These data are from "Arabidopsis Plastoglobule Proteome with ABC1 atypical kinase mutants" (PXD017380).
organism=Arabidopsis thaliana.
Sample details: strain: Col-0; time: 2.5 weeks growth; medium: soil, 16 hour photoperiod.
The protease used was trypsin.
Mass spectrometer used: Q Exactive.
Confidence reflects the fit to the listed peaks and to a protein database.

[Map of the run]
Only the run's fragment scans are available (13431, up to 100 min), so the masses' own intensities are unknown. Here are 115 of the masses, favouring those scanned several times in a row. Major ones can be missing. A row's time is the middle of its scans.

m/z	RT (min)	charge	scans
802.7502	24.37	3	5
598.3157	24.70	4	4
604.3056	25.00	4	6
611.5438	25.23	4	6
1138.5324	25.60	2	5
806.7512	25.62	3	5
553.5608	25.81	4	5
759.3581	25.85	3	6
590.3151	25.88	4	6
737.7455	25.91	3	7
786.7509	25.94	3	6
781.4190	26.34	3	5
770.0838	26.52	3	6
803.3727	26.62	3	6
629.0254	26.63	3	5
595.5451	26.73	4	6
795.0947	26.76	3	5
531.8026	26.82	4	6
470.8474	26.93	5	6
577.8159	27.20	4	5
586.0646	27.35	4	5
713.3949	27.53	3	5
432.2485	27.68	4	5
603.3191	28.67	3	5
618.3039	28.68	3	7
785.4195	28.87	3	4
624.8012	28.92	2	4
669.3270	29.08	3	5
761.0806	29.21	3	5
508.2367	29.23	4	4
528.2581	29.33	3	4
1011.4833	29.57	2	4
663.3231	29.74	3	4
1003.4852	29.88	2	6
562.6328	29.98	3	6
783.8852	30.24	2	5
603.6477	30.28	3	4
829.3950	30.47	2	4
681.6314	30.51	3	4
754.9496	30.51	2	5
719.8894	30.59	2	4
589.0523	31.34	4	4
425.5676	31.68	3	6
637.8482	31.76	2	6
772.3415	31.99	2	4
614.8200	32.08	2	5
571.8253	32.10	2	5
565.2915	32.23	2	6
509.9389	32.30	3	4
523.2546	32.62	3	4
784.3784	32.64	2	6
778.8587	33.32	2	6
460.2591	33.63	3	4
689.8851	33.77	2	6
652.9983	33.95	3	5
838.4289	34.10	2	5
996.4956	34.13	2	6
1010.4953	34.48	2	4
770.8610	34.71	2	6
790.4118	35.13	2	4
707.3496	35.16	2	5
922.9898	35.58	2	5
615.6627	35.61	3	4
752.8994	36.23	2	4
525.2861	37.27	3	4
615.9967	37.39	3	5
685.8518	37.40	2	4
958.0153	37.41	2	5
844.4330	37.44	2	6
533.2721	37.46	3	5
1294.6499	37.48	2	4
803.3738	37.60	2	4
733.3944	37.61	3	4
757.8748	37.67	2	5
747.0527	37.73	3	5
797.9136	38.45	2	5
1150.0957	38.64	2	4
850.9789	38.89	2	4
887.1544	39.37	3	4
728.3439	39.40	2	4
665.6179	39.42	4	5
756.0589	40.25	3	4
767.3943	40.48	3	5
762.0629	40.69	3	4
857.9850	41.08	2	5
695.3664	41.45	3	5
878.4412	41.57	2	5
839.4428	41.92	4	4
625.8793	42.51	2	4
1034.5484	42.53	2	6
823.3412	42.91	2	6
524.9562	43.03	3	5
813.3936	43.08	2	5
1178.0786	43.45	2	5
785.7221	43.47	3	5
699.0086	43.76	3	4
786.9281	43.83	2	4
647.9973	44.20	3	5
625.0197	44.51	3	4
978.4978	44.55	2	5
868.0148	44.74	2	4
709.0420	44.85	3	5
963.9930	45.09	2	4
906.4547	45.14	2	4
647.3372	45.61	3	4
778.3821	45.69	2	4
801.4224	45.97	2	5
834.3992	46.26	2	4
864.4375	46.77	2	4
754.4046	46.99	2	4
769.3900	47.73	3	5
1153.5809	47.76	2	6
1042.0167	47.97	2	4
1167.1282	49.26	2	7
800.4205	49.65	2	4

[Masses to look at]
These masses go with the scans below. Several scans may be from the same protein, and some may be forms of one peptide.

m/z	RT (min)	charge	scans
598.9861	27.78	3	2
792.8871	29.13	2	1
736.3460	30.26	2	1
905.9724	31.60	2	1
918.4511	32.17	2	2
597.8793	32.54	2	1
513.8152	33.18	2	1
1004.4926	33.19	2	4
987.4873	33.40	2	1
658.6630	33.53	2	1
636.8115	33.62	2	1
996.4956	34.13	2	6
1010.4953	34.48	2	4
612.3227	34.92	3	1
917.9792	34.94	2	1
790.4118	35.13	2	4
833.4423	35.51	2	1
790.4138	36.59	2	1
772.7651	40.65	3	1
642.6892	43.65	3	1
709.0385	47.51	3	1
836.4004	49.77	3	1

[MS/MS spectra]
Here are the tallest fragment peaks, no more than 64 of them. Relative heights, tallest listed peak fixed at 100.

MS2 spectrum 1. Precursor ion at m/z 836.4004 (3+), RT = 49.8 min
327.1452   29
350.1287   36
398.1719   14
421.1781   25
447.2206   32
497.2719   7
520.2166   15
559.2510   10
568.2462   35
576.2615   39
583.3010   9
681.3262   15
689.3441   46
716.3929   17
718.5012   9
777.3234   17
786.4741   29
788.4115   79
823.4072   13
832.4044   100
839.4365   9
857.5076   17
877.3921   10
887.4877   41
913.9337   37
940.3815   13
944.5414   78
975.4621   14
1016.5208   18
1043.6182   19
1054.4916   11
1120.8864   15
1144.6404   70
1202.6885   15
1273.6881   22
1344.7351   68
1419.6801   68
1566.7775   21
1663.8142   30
Top hit: DAYAFLYPFGW[+31.9898]QEVVIEGQDK
How sure: fairly high, 85%
Interpreted peaks: 350.1287 (b3) | 421.1781 (b4) | 447.2206 (y4) | 520.2166 (PFGW[+31.9898] internal) | 568.2462 (b5) | 576.2615 (y5) | 681.3262 (b6) | 689.3441 (y6) | 777.3234 (PFGW[+31.9898]QE internal) | 788.4115 (y7) | 823.4072 (y14-H2O²⁺) | 832.4044 (y14²⁺) | 887.4877 (y8) | 913.9337 (y15²⁺) | 1016.5208 (y9) | 1419.6801 (y12) | 1663.8142 (y14)

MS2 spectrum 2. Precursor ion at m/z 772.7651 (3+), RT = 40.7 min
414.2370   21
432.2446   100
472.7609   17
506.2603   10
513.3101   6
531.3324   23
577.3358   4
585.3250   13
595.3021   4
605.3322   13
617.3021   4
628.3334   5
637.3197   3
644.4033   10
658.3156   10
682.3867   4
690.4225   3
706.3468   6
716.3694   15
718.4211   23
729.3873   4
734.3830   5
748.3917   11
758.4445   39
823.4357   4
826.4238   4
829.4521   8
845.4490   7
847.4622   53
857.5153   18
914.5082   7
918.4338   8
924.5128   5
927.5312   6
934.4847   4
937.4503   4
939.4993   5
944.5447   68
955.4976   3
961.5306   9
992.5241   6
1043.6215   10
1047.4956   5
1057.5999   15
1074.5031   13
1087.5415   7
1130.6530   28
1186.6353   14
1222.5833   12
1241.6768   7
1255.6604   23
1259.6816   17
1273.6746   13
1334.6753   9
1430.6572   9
Top hit: VYKDVIEPLESVSVNLVPTSK
How sure: high, 99%
Interpreted peaks: 414.2370 (y4-H2O) | 432.2446 (y4) | 472.7609 (b8²⁺) | 506.2603 (b4) | 513.3101 (y5-H2O) | 577.3358 (a5) | 605.3322 (b5) | 628.3334 (b11-H2O²⁺) | 644.4033 (y6) | 690.4225 (a6) | 718.4211 (b6) | 758.4445 (y7) | 829.4521 (b7-H2O) | 847.4622 (b7) | 857.5153 (y8) | 927.5312 (y9-NH3) | 944.5447 (y9) | 1043.6215 (y10) | 1057.5999 (b9) | 1130.6530 (y11) | 1186.6353 (b10) | 1241.6768 (y12-H2O) | 1255.6604 (b11-H2O) | 1259.6816 (y12) | 1273.6746 (b11)

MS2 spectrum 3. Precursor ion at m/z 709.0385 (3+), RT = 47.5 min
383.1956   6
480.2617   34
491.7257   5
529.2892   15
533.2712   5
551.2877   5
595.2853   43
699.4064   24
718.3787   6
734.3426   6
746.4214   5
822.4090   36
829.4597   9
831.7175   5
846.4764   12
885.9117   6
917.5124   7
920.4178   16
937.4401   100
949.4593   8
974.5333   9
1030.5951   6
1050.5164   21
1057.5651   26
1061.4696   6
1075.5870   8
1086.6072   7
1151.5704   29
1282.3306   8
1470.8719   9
Top hit: DLTAK[+57.0215]LFQTIDNLDYAAR
How sure: very low, 35%
Interpreted peaks: 383.1956 (b4-H2O) | 480.2617 (y4) | 529.2892 (b9-H2O²⁺) | 595.2853 (y5) | 699.4064 (b6) | 822.4090 (y7) | 829.4597 (b7-NH3) | 846.4764 (b7) | 920.4178 (y8-NH3) | 937.4401 (y8) | 974.5333 (b8) | 1050.5164 (y9) | 1057.5651 (b9-H2O) | 1075.5870 (b9) | 1151.5704 (y10)

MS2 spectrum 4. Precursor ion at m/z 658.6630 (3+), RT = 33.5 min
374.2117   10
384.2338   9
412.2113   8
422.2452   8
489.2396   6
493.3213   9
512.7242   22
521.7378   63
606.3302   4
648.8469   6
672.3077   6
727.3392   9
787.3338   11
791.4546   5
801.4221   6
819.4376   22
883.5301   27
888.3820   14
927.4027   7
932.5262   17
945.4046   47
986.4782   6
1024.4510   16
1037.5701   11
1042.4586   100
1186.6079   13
Top hit: VGGPPLPSGGLPGTDNS[-18.0106]DQAR
How sure: very low, 20%
Not ruled out: VGGPPLPSGGLPGTDNSD[-18.0106]QAR - very low, 10%; VGGPPLPSGGLPGTD[-18.0106]NSDQAR - very low, 5%
The fragments leave the site open.
Interpreted peaks (best match): 374.2117 (y3) | 489.2396 (y4) | 512.7242 (y10-H2O²⁺) | 521.7378 (y10²⁺) | 672.3077 (y6) | 727.3392 (y15²⁺) | 787.3338 (y7) | 801.4221 (b10-H2O) | 819.4376 (b10) | 888.3820 (y8) | 927.4027 (y9-H2O) | 932.5262 (b11) | 945.4046 (y9) | 1024.4510 (y10-H2O) | 1042.4586 (y10)

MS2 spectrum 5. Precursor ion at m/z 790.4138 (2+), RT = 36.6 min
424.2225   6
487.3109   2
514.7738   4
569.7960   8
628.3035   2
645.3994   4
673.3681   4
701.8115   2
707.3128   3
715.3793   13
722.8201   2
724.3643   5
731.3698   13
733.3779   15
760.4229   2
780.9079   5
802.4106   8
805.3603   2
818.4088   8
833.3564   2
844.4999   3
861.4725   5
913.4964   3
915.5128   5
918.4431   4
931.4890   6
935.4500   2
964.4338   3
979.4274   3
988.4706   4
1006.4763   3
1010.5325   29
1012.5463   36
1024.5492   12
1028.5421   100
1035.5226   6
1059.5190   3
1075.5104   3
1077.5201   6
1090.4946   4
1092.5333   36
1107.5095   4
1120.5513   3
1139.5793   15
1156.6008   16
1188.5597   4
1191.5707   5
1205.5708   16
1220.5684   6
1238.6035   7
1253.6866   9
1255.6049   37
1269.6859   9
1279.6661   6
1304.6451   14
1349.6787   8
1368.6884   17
Top hit: FYIQPLSP[+15.9949]TEAAAR
How sure: very low, 35%
Interpreted peaks: 424.2225 (b3) | 514.7738 (y10²⁺) | 569.7960 (y11-H2O²⁺) | 731.3698 (y7) | 818.4088 (y8) | 931.4890 (y9) | 1010.5325 (y10-H2O) | 1028.5421 (y10) | 1139.5793 (y11-NH3) | 1156.6008 (y11) | 1269.6859 (y12)

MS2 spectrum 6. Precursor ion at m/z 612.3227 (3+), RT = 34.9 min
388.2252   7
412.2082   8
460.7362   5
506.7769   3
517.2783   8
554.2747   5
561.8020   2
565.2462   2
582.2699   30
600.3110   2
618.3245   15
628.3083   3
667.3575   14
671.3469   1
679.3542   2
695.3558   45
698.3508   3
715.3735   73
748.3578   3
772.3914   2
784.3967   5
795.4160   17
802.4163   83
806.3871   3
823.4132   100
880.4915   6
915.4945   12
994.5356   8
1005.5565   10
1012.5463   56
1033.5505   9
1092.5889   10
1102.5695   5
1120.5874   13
Top hit: DRFYIQPLSPTEAAAR
How sure: high, 99%
Interpreted peaks: 412.2082 (b6²⁺) | 460.7362 (b7²⁺) | 506.7769 (y10²⁺) | 517.2783 (y5) | 554.2747 (a4) | 561.8020 (y11-H2O²⁺) | 565.2462 (b4-NH3) | 582.2699 (b4) | 600.3110 (y6-H2O) | 618.3245 (y6) | 667.3575 (a5) | 695.3558 (b5) | 698.3508 (y7-NH3) | 715.3735 (y7) | 784.3967 (y8-H2O) | 795.4160 (b14²⁺) | 802.4163 (y8) | 806.3871 (b6-NH3) | 823.4132 (b6) | 915.4945 (y9) | 994.5356 (y10-H2O) | 1005.5565 (a8) | 1012.5463 (y10) | 1033.5505 (b8) | 1092.5889 (a9) | 1102.5695 (b9-H2O) | 1120.5874 (b9)

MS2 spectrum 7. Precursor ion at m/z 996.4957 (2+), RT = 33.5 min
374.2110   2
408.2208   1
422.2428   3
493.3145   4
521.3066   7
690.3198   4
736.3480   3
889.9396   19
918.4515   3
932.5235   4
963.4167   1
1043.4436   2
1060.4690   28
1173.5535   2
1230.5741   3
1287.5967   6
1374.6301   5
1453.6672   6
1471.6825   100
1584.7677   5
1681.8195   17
Top hit: VGGPPLPSGGLPGTDNSDQAR
How sure: high, 99%
Interpreted peaks: 408.2208 (b5) | 493.3145 (a6) | 521.3066 (b6) | 690.3198 (y6) | 736.3480 (y15²⁺) | 889.9396 (y18²⁺) | 918.4515 (y19²⁺) | 932.5235 (b11) | 963.4167 (y9) | 1043.4436 (y10-NH3) | 1060.4690 (y10) | 1173.5535 (y11) | 1230.5741 (y12) | 1287.5967 (y13) | 1374.6301 (y14) | 1453.6672 (y15-H2O) | 1471.6825 (y15) | 1584.7677 (y16) | 1681.8195 (y17)

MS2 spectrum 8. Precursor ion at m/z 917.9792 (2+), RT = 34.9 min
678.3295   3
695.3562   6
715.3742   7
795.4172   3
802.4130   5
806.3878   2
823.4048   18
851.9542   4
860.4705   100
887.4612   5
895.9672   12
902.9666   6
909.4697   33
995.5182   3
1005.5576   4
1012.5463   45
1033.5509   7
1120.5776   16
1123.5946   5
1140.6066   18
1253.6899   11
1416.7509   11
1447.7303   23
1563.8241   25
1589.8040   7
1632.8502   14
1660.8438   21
The same neutral mass as scan 6, at another charge and at about the same time. Shared peaks include that scan's b5, b6, b8, b9, y7, y8 and y10.
Top hit: DRFYIQPLSPTEAAAR
How sure: high, 99%
Interpreted peaks: 678.3295 (b5-NH3) | 695.3562 (b5) | 715.3742 (y7) | 795.4172 (a6) | 802.4130 (y8) | 806.3878 (b6-NH3) | 823.4048 (b6) | 851.9542 (y15-NH3²⁺) | 860.4705 (y15²⁺) | 909.4697 (precursor-NH3²⁺) | 995.5182 (y10-NH3) | 1005.5576 (a8) | 1012.5463 (y10) | 1033.5509 (b8) | 1120.5776 (b9) | 1140.6066 (y11) | 1253.6899 (y12) | 1416.7509 (y13) | 1447.7303 (b12) | 1563.8241 (y14) | 1589.8040 (b14) | 1632.8502 (a15) | 1660.8438 (b15)

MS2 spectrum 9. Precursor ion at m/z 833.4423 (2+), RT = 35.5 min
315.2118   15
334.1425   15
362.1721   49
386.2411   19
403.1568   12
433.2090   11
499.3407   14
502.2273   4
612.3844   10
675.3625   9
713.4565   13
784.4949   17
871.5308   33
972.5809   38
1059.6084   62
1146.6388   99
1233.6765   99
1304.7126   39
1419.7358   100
Top hit: VFDASSSTSATLLAAPK
How sure: high, 99%
Interpreted peaks: 334.1425 (FDA internal) | 362.1721 (b3) | 386.2411 (y4) | 433.2090 (b4) | 502.2273 (b5-H2O) | 713.4565 (y7) | 784.4949 (y8) | 871.5308 (y9) | 972.5809 (y10) | 1059.6084 (y11) | 1146.6388 (y12) | 1233.6765 (y13) | 1304.7126 (y14) | 1419.7358 (y15)

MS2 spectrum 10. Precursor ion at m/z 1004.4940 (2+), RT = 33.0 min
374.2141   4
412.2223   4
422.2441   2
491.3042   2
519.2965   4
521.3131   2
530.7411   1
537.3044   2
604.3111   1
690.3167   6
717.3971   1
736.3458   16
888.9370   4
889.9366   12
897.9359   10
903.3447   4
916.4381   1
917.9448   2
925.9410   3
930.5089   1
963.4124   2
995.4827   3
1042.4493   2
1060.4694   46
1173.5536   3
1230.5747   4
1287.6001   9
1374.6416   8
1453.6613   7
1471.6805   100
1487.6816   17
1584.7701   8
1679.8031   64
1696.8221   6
Top hit: VGGPP[+15.9949]LPSGGLPGTDNSDQAR
How sure: very low, 35%
Not ruled out: VGGP[+15.9949]PLPSGGLPGTDNSDQAR - very low, 35%
The fragments leave the site open.
Interpreted peaks (best match): 374.2141 (y3) | 412.2223 (PSGGL internal) | 519.2965 (b6-H2O) | 530.7411 (y10²⁺) | 537.3044 (b6) | 690.3167 (y6) | 736.3458 (y15²⁺) | 888.9370 (y18-H2O²⁺) | 897.9359 (y18²⁺) | 917.9448 (y19-NH3²⁺) | 930.5089 (b11-H2O) | 963.4124 (y9) | 995.4827 (precursor-H2O²⁺) | 1042.4493 (y10-H2O) | 1060.4694 (y10) | 1173.5536 (y11) | 1230.5747 (y12) | 1287.6001 (y13) | 1374.6416 (y14) | 1453.6613 (y15-H2O) | 1471.6805 (y15) | 1584.7701 (y16) | 1679.8031 (y17-H2O)

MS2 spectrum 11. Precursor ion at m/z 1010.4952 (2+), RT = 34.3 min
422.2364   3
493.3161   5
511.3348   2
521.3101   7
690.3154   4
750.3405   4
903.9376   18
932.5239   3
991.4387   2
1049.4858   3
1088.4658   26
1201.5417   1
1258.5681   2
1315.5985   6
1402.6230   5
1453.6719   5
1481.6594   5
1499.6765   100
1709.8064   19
Top hit: VGGPPLPSGGLPGT[+27.9949]DNSDQAR
How sure: very low, 30%
Not ruled out: VGGPPLPSGGLPGTDNS[+27.9949]DQAR - very low, 5%
The fragments leave the site open.
Interpreted peaks (best match): 493.3161 (a6) | 521.3101 (b6) | 690.3154 (y6) | 750.3405 (y15²⁺) | 903.9376 (y18²⁺) | 932.5239 (b11) | 1088.4658 (y10) | 1201.5417 (y11) | 1258.5681 (y12) | 1315.5985 (y13) | 1402.6230 (y14) | 1481.6594 (y15-H2O) | 1499.6765 (y15) | 1709.8064 (y17)

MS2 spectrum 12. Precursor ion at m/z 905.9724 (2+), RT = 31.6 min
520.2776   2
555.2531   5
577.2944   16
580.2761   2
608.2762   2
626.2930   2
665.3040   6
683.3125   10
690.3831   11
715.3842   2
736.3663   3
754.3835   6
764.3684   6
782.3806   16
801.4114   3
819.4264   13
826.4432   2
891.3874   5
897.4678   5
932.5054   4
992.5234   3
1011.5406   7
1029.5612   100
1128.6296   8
Top hit: VGGSTH[+15.9949]QVPIEIGSTQGK
How sure: very low, 35%
Interpreted peaks: 520.2776 (y5) | 555.2531 (b6) | 577.2944 (y6) | 665.3040 (b7-H2O) | 683.3125 (b7) | 690.3831 (y7) | 754.3835 (a8) | 764.3684 (b8-H2O) | 782.3806 (b8) | 801.4114 (y8-H2O) | 819.4264 (y8) | 897.4678 (precursor-NH3²⁺) | 932.5054 (y9) | 992.5234 (b10) | 1011.5406 (y10-H2O) | 1029.5612 (y10) | 1128.6296 (y11)

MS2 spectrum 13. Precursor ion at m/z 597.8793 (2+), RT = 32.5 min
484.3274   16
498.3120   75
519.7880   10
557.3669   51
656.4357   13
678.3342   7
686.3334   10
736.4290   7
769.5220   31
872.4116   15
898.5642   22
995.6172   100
Top hit: AKPELVPSLLK
How sure: low, 50%
Not ruled out: AKPEIVPSLLK - low, 50%
The I/L forms fit the peaks equally well.
Interpreted peaks (best match): 498.3120 (y9²⁺) | 557.3669 (y5) | 656.4357 (y6) | 769.5220 (y7) | 898.5642 (y8) | 995.6172 (y9)

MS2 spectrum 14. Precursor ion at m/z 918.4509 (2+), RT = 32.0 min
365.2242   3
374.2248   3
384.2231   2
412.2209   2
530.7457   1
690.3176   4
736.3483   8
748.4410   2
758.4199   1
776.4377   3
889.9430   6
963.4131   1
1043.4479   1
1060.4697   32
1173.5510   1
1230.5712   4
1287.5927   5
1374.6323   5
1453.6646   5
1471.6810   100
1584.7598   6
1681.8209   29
Relative to scan 7, the neutral mass is about 156.09 Da lighter. Shared peaks include that scan's y12, y13, y14, y15, y15²⁺, y16, y17 and y18²⁺. Shifted by that mass: scan 7's b6 to 365.2242 (b4 here), b11 to 776.4377 (b9 here).
Top hit: GPPLPSGGLPGTDNSDQAR
How sure: high, 99%
Interpreted peaks: 365.2242 (b4) | 412.2209 (PSGGL internal) | 530.7457 (y10²⁺) | 690.3176 (y6) | 736.3483 (y15²⁺) | 748.4410 (a9) | 758.4199 (b9-H2O) | 776.4377 (b9) | 889.9430 (y18²⁺) | 963.4131 (y9) | 1043.4479 (y10-NH3) | 1060.4697 (y10) | 1173.5510 (y11) | 1230.5712 (y12) | 1287.5927 (y13) | 1374.6323 (y14) | 1453.6646 (y15-H2O) | 1471.6810 (y15) | 1584.7598 (y16) | 1681.8209 (y17)

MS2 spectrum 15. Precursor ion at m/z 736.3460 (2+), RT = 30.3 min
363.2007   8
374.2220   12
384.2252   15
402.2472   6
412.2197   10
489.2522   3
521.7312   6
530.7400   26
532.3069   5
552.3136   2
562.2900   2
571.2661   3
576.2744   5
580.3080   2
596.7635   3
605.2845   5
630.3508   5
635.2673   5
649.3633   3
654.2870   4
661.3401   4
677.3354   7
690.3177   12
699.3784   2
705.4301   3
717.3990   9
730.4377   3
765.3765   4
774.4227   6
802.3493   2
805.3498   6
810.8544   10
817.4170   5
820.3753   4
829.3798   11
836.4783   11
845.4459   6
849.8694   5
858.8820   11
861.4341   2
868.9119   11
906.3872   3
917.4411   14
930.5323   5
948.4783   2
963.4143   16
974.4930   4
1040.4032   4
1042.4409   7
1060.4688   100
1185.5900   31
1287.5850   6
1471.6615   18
Relative to scan 14, this peptide measures about 364.21 Da lighter. Recurring here: that scan's y6, y9, y10, y10²⁺ and y13. Shifted by that mass: that scan's b9 to 412.2197 (b5 here).
Top hit: PSGGLPGTDNSDQAR
How sure: high, 99%
Interpreted peaks: 374.2220 (y3) | 384.2252 (a5) | 412.2197 (b5) | 521.7312 (y10-H2O²⁺) | 530.7400 (y10²⁺) | 576.2744 (y5) | 690.3177 (y6) | 805.3498 (y7) | 906.3872 (y8) | 963.4143 (y9) | 1042.4409 (y10-H2O) | 1060.4688 (y10) | 1287.5850 (y13)

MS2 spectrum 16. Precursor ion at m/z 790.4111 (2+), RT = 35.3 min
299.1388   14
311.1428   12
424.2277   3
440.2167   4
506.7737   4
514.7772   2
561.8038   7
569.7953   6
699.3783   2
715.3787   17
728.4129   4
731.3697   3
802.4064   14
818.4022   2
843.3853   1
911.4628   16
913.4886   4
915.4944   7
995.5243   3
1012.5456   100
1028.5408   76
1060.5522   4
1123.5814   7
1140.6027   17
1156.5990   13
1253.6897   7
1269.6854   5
Top hit: unassigned

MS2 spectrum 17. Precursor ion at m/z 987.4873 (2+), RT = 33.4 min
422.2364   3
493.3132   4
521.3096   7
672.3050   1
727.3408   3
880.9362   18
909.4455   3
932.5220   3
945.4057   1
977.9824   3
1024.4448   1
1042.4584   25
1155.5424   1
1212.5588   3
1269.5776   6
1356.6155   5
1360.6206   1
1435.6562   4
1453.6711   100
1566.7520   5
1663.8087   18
Relative to scan 7, the neutral mass is about 18.02 Da lighter. The peaks in common include scan 7's b6 and b11. Moved by the same mass: that scan's y6 to 672.3050, y9 to 945.4057, y10 to 1042.4584, y11 to 1155.5424, y12 to 1212.5588.
Top hit: VGGPPLPSGGLPGTDNSD[-18.0106]QAR
How sure: low, 60%
Not ruled out: VGGPPLPSGGLPGTDNS[-18.0106]DQAR - very low, 15%; VGGPPLPSGGLPGTD[-18.0106]NSDQAR - very low, 10%
The fragments leave the site open.
Interpreted peaks (best match): 493.3132 (a6) | 521.3096 (b6) | 672.3050 (y6) | 727.3408 (y15²⁺) | 880.9362 (y18²⁺) | 909.4455 (y19²⁺) | 932.5220 (b11) | 945.4057 (y9) | 1024.4448 (y10-H2O) | 1042.4584 (y10) | 1155.5424 (y11) | 1212.5588 (y12) | 1269.5776 (y13) | 1356.6155 (y14) | 1435.6562 (y15-H2O) | 1453.6711 (y15) | 1566.7520 (y16) | 1663.8087 (y17)

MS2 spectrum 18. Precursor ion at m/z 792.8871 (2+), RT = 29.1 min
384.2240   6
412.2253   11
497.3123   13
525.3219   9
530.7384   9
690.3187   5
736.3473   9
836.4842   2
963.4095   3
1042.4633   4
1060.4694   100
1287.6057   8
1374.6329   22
Compared with scan 15, this peptide measures about 113.08 Da heavier. Recurring here: that scan's y6, y9, y10, y10²⁺ and y13.
Top hit: LPSGGLPGTDNSDQAR
How sure: fairly high, 90%
Interpreted peaks: 384.2240 (a5) | 412.2253 (b5) | 530.7384 (y10²⁺) | 690.3187 (y6) | 736.3473 (y15²⁺) | 963.4095 (y9) | 1042.4633 (y10-H2O) | 1060.4694 (y10) | 1287.6057 (y13) | 1374.6329 (y14)

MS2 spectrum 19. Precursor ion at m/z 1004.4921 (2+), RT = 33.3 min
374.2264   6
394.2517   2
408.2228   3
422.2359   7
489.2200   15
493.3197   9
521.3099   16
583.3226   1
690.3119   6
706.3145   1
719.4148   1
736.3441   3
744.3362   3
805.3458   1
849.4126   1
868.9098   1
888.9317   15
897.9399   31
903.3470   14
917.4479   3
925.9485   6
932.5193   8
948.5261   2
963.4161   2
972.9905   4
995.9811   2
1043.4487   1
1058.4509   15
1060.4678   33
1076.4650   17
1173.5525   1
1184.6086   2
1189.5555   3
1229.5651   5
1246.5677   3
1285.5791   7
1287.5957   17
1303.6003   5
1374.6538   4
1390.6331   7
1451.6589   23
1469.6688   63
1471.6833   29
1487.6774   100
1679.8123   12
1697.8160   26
Against scan 7, this peptide measures about 15.99 Da heavier. The peaks in common include scan 7's b5, b6, b11, y6 and y9. Shifted by that mass: scan 7's y10 to 1076.4650, y11 to 1189.5555, y12 to 1246.5677, y13 to 1303.6003, y14 to 1390.6331.
Top hit: VGGPPLPSGGLP[+15.9949]GTDNSDQAR
How sure: medium, 70%
Interpreted peaks: 408.2228 (b5) | 521.3099 (b6) | 690.3119 (y6) | 744.3362 (y15²⁺) | 805.3458 (y7) | 849.4126 (y17²⁺) | 888.9317 (y18-H2O²⁺) | 897.9399 (y18²⁺) | 917.4479 (y19-H2O²⁺) | 932.5193 (b11) | 963.4161 (y9) | 995.9811 (precursor-NH3²⁺) | 1058.4509 (y10-H2O) | 1076.4650 (y10) | 1189.5555 (y11) | 1246.5677 (y12) | 1285.5791 (y13-H2O) | 1303.6003 (y13) | 1390.6331 (y14) | 1469.6688 (y15-H2O) | 1487.6774 (y15) | 1679.8123 (y17-H2O) | 1697.8160 (y17)

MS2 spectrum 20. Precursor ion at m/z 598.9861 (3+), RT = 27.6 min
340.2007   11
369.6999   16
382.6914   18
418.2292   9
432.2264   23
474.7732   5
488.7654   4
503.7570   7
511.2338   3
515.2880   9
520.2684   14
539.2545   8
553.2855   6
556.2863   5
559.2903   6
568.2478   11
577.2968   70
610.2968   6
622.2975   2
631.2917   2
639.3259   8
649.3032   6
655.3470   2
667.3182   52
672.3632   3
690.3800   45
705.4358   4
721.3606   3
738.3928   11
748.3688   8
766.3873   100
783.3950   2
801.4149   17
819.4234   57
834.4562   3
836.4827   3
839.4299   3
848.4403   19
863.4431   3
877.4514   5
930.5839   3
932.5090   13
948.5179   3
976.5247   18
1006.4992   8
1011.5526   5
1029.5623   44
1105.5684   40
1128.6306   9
Top hit: VGGSTHQVPIEIGSTQGK
How sure: high, 99%
Interpreted peaks: 432.2264 (b9²⁺) | 488.7654 (b10²⁺) | 515.2880 (y10²⁺) | 539.2545 (b6) | 553.2855 (b11²⁺) | 559.2903 (y6-H2O) | 577.2968 (y6) | 639.3259 (a7) | 649.3032 (b7-H2O) | 667.3182 (b7) | 690.3800 (y7) | 738.3928 (a8) | 766.3873 (b8) | 801.4149 (y8-H2O) | 819.4234 (y8) | 839.4299 (y17-H2O²⁺) | 848.4403 (y17²⁺) | 863.4431 (b9) | 932.5090 (y9) | 976.5247 (b10) | 1011.5526 (y10-H2O) | 1029.5623 (y10) | 1105.5684 (b11) | 1128.6306 (y11)

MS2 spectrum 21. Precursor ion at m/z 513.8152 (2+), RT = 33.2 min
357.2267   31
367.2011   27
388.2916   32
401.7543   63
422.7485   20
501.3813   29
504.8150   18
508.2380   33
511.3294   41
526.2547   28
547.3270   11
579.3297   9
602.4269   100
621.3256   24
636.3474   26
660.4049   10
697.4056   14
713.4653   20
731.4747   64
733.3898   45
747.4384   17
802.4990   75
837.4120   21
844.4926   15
Top hit: [-17.0265]-QIAETLIKK
How sure: high, 99%
Interpreted peaks: 357.2267 (y6-H2O²⁺) | 388.2916 (y3) | 401.7543 (y7²⁺) | 501.3813 (y4) | 504.8150 (precursor-H2O²⁺) | 508.2380 (b5-H2O) | 526.2547 (b5) | 602.4269 (y5) | 621.3256 (b6-H2O) | 713.4653 (y6-H2O) | 731.4747 (y6) | 802.4990 (y7)

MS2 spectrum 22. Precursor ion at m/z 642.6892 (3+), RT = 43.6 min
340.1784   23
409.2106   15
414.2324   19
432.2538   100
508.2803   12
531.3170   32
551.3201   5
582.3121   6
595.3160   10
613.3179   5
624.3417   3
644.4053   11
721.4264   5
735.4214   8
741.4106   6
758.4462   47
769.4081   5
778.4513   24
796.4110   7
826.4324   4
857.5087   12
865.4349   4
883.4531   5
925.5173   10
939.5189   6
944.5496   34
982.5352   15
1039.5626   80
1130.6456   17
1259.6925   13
Relative to scan 2, this peptide measures about 390.23 Da lighter. Shared peaks include scan 2's y4, y6, y7, y8, y9, y11 and y12. Shifted by that mass: that scan's b10 to 796.4110 (b7 here), b11 to 883.4531 (b8 here).
Top hit: DVIEPLESVSVNLVPTSK
How sure: high, 99%
Interpreted peaks: 414.2324 (y4-H2O) | 432.2538 (y4) | 531.3170 (y5) | 644.4053 (y6) | 735.4214 (y14²⁺) | 741.4106 (y7-NH3) | 758.4462 (y7) | 796.4110 (b7) | 857.5087 (y8) | 865.4349 (b8-H2O) | 883.4531 (b8) | 944.5496 (y9) | 982.5352 (b9) | 1130.6456 (y11) | 1259.6925 (y12)

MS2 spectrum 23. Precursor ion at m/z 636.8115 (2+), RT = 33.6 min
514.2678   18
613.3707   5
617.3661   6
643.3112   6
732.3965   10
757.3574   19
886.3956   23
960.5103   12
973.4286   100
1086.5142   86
Top hit: SVLSENEYGFK
How sure: high, 99%
Interpreted peaks: 514.2678 (y4) | 643.3112 (y5) | 757.3574 (y6) | 886.3956 (y7) | 973.4286 (y8) | 1086.5142 (y9)

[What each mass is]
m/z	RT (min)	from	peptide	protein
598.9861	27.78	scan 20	VGGSTHQVPIEIGSTQGK	rps7-A
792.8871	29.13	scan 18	LPSGGLPGTDNSDQAR	PSBQ2
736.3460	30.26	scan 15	PSGGLPGTDNSDQAR	PSBQ2
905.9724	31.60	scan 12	VGGSTH[+15.9949]QVPIEIGSTQGK (only a guess)	rps7-A, if the peptide is right
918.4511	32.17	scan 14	GPPLPSGGLPGTDNSDQAR	PSBQ2
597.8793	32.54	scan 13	AKPELVPSLLK (I or L uncertain)	TL29
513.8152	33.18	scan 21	[-17.0265]-QIAETLIKK	PPL1
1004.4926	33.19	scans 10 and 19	VGGPPLPSGGLP[+15.9949]GTDNSDQAR (uncertain)	PSBQ2, if the peptide is right
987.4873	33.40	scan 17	VGGPPLPSGGLPGTDNSD[-18.0106]QAR (site uncertain)	PSBQ2
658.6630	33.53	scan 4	VGGPPLPSGGLPGTDNS[-18.0106]DQAR (only a guess)	PSBQ2, if the peptide is right
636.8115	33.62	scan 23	SVLSENEYGFK	Low-density receptor-like protein (F4IYH7)
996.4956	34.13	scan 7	VGGPPLPSGGLPGTDNSDQAR	PSBQ2
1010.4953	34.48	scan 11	VGGPPLPSGGLPGT[+27.9949]DNSDQAR (only a guess)	PSBQ2, if the peptide is right
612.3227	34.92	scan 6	DRFYIQPLSPTEAAAR	PSBQ2
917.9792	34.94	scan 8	DRFYIQPLSPTEAAAR	PSBQ2
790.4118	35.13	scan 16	unknown	-
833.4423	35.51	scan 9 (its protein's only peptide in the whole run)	VFDASSSTSATLLAAPK	MIC10 (rests on one peptide)
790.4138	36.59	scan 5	FYIQPLSP[+15.9949]TEAAAR (only a guess)	PSBQ2, if the peptide is right
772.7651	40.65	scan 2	VYKDVIEPLESVSVNLVPTSK	PPL1
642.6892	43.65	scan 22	DVIEPLESVSVNLVPTSK	PPL1
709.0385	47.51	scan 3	DLTAK[+57.0215]LFQTIDNLDYAAR (only a guess)	PSBQ2, if the peptide is right
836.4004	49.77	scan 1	DAYAFLYPFGW[+31.9898]QEVVIEGQDK	PPL1

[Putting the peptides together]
- Scans 1, 2, 21 and 22: 4 peptides of PsbP-like protein 1, chloroplastic (PPL1, P82538). These scans cover residues 89-130 and 141-149 of its 230 residues.
- Scans 6, 7, 8, 14, 15, 17 and 18: 5 peptides of Oxygen-evolving enhancer protein 3-2, chloroplastic (PSBQ2, Q41932). These scans cover residues 89-109 and 117-132 of its 230 residues. Scans 3, 4, 5, 10, 11 and 19 may belong here too.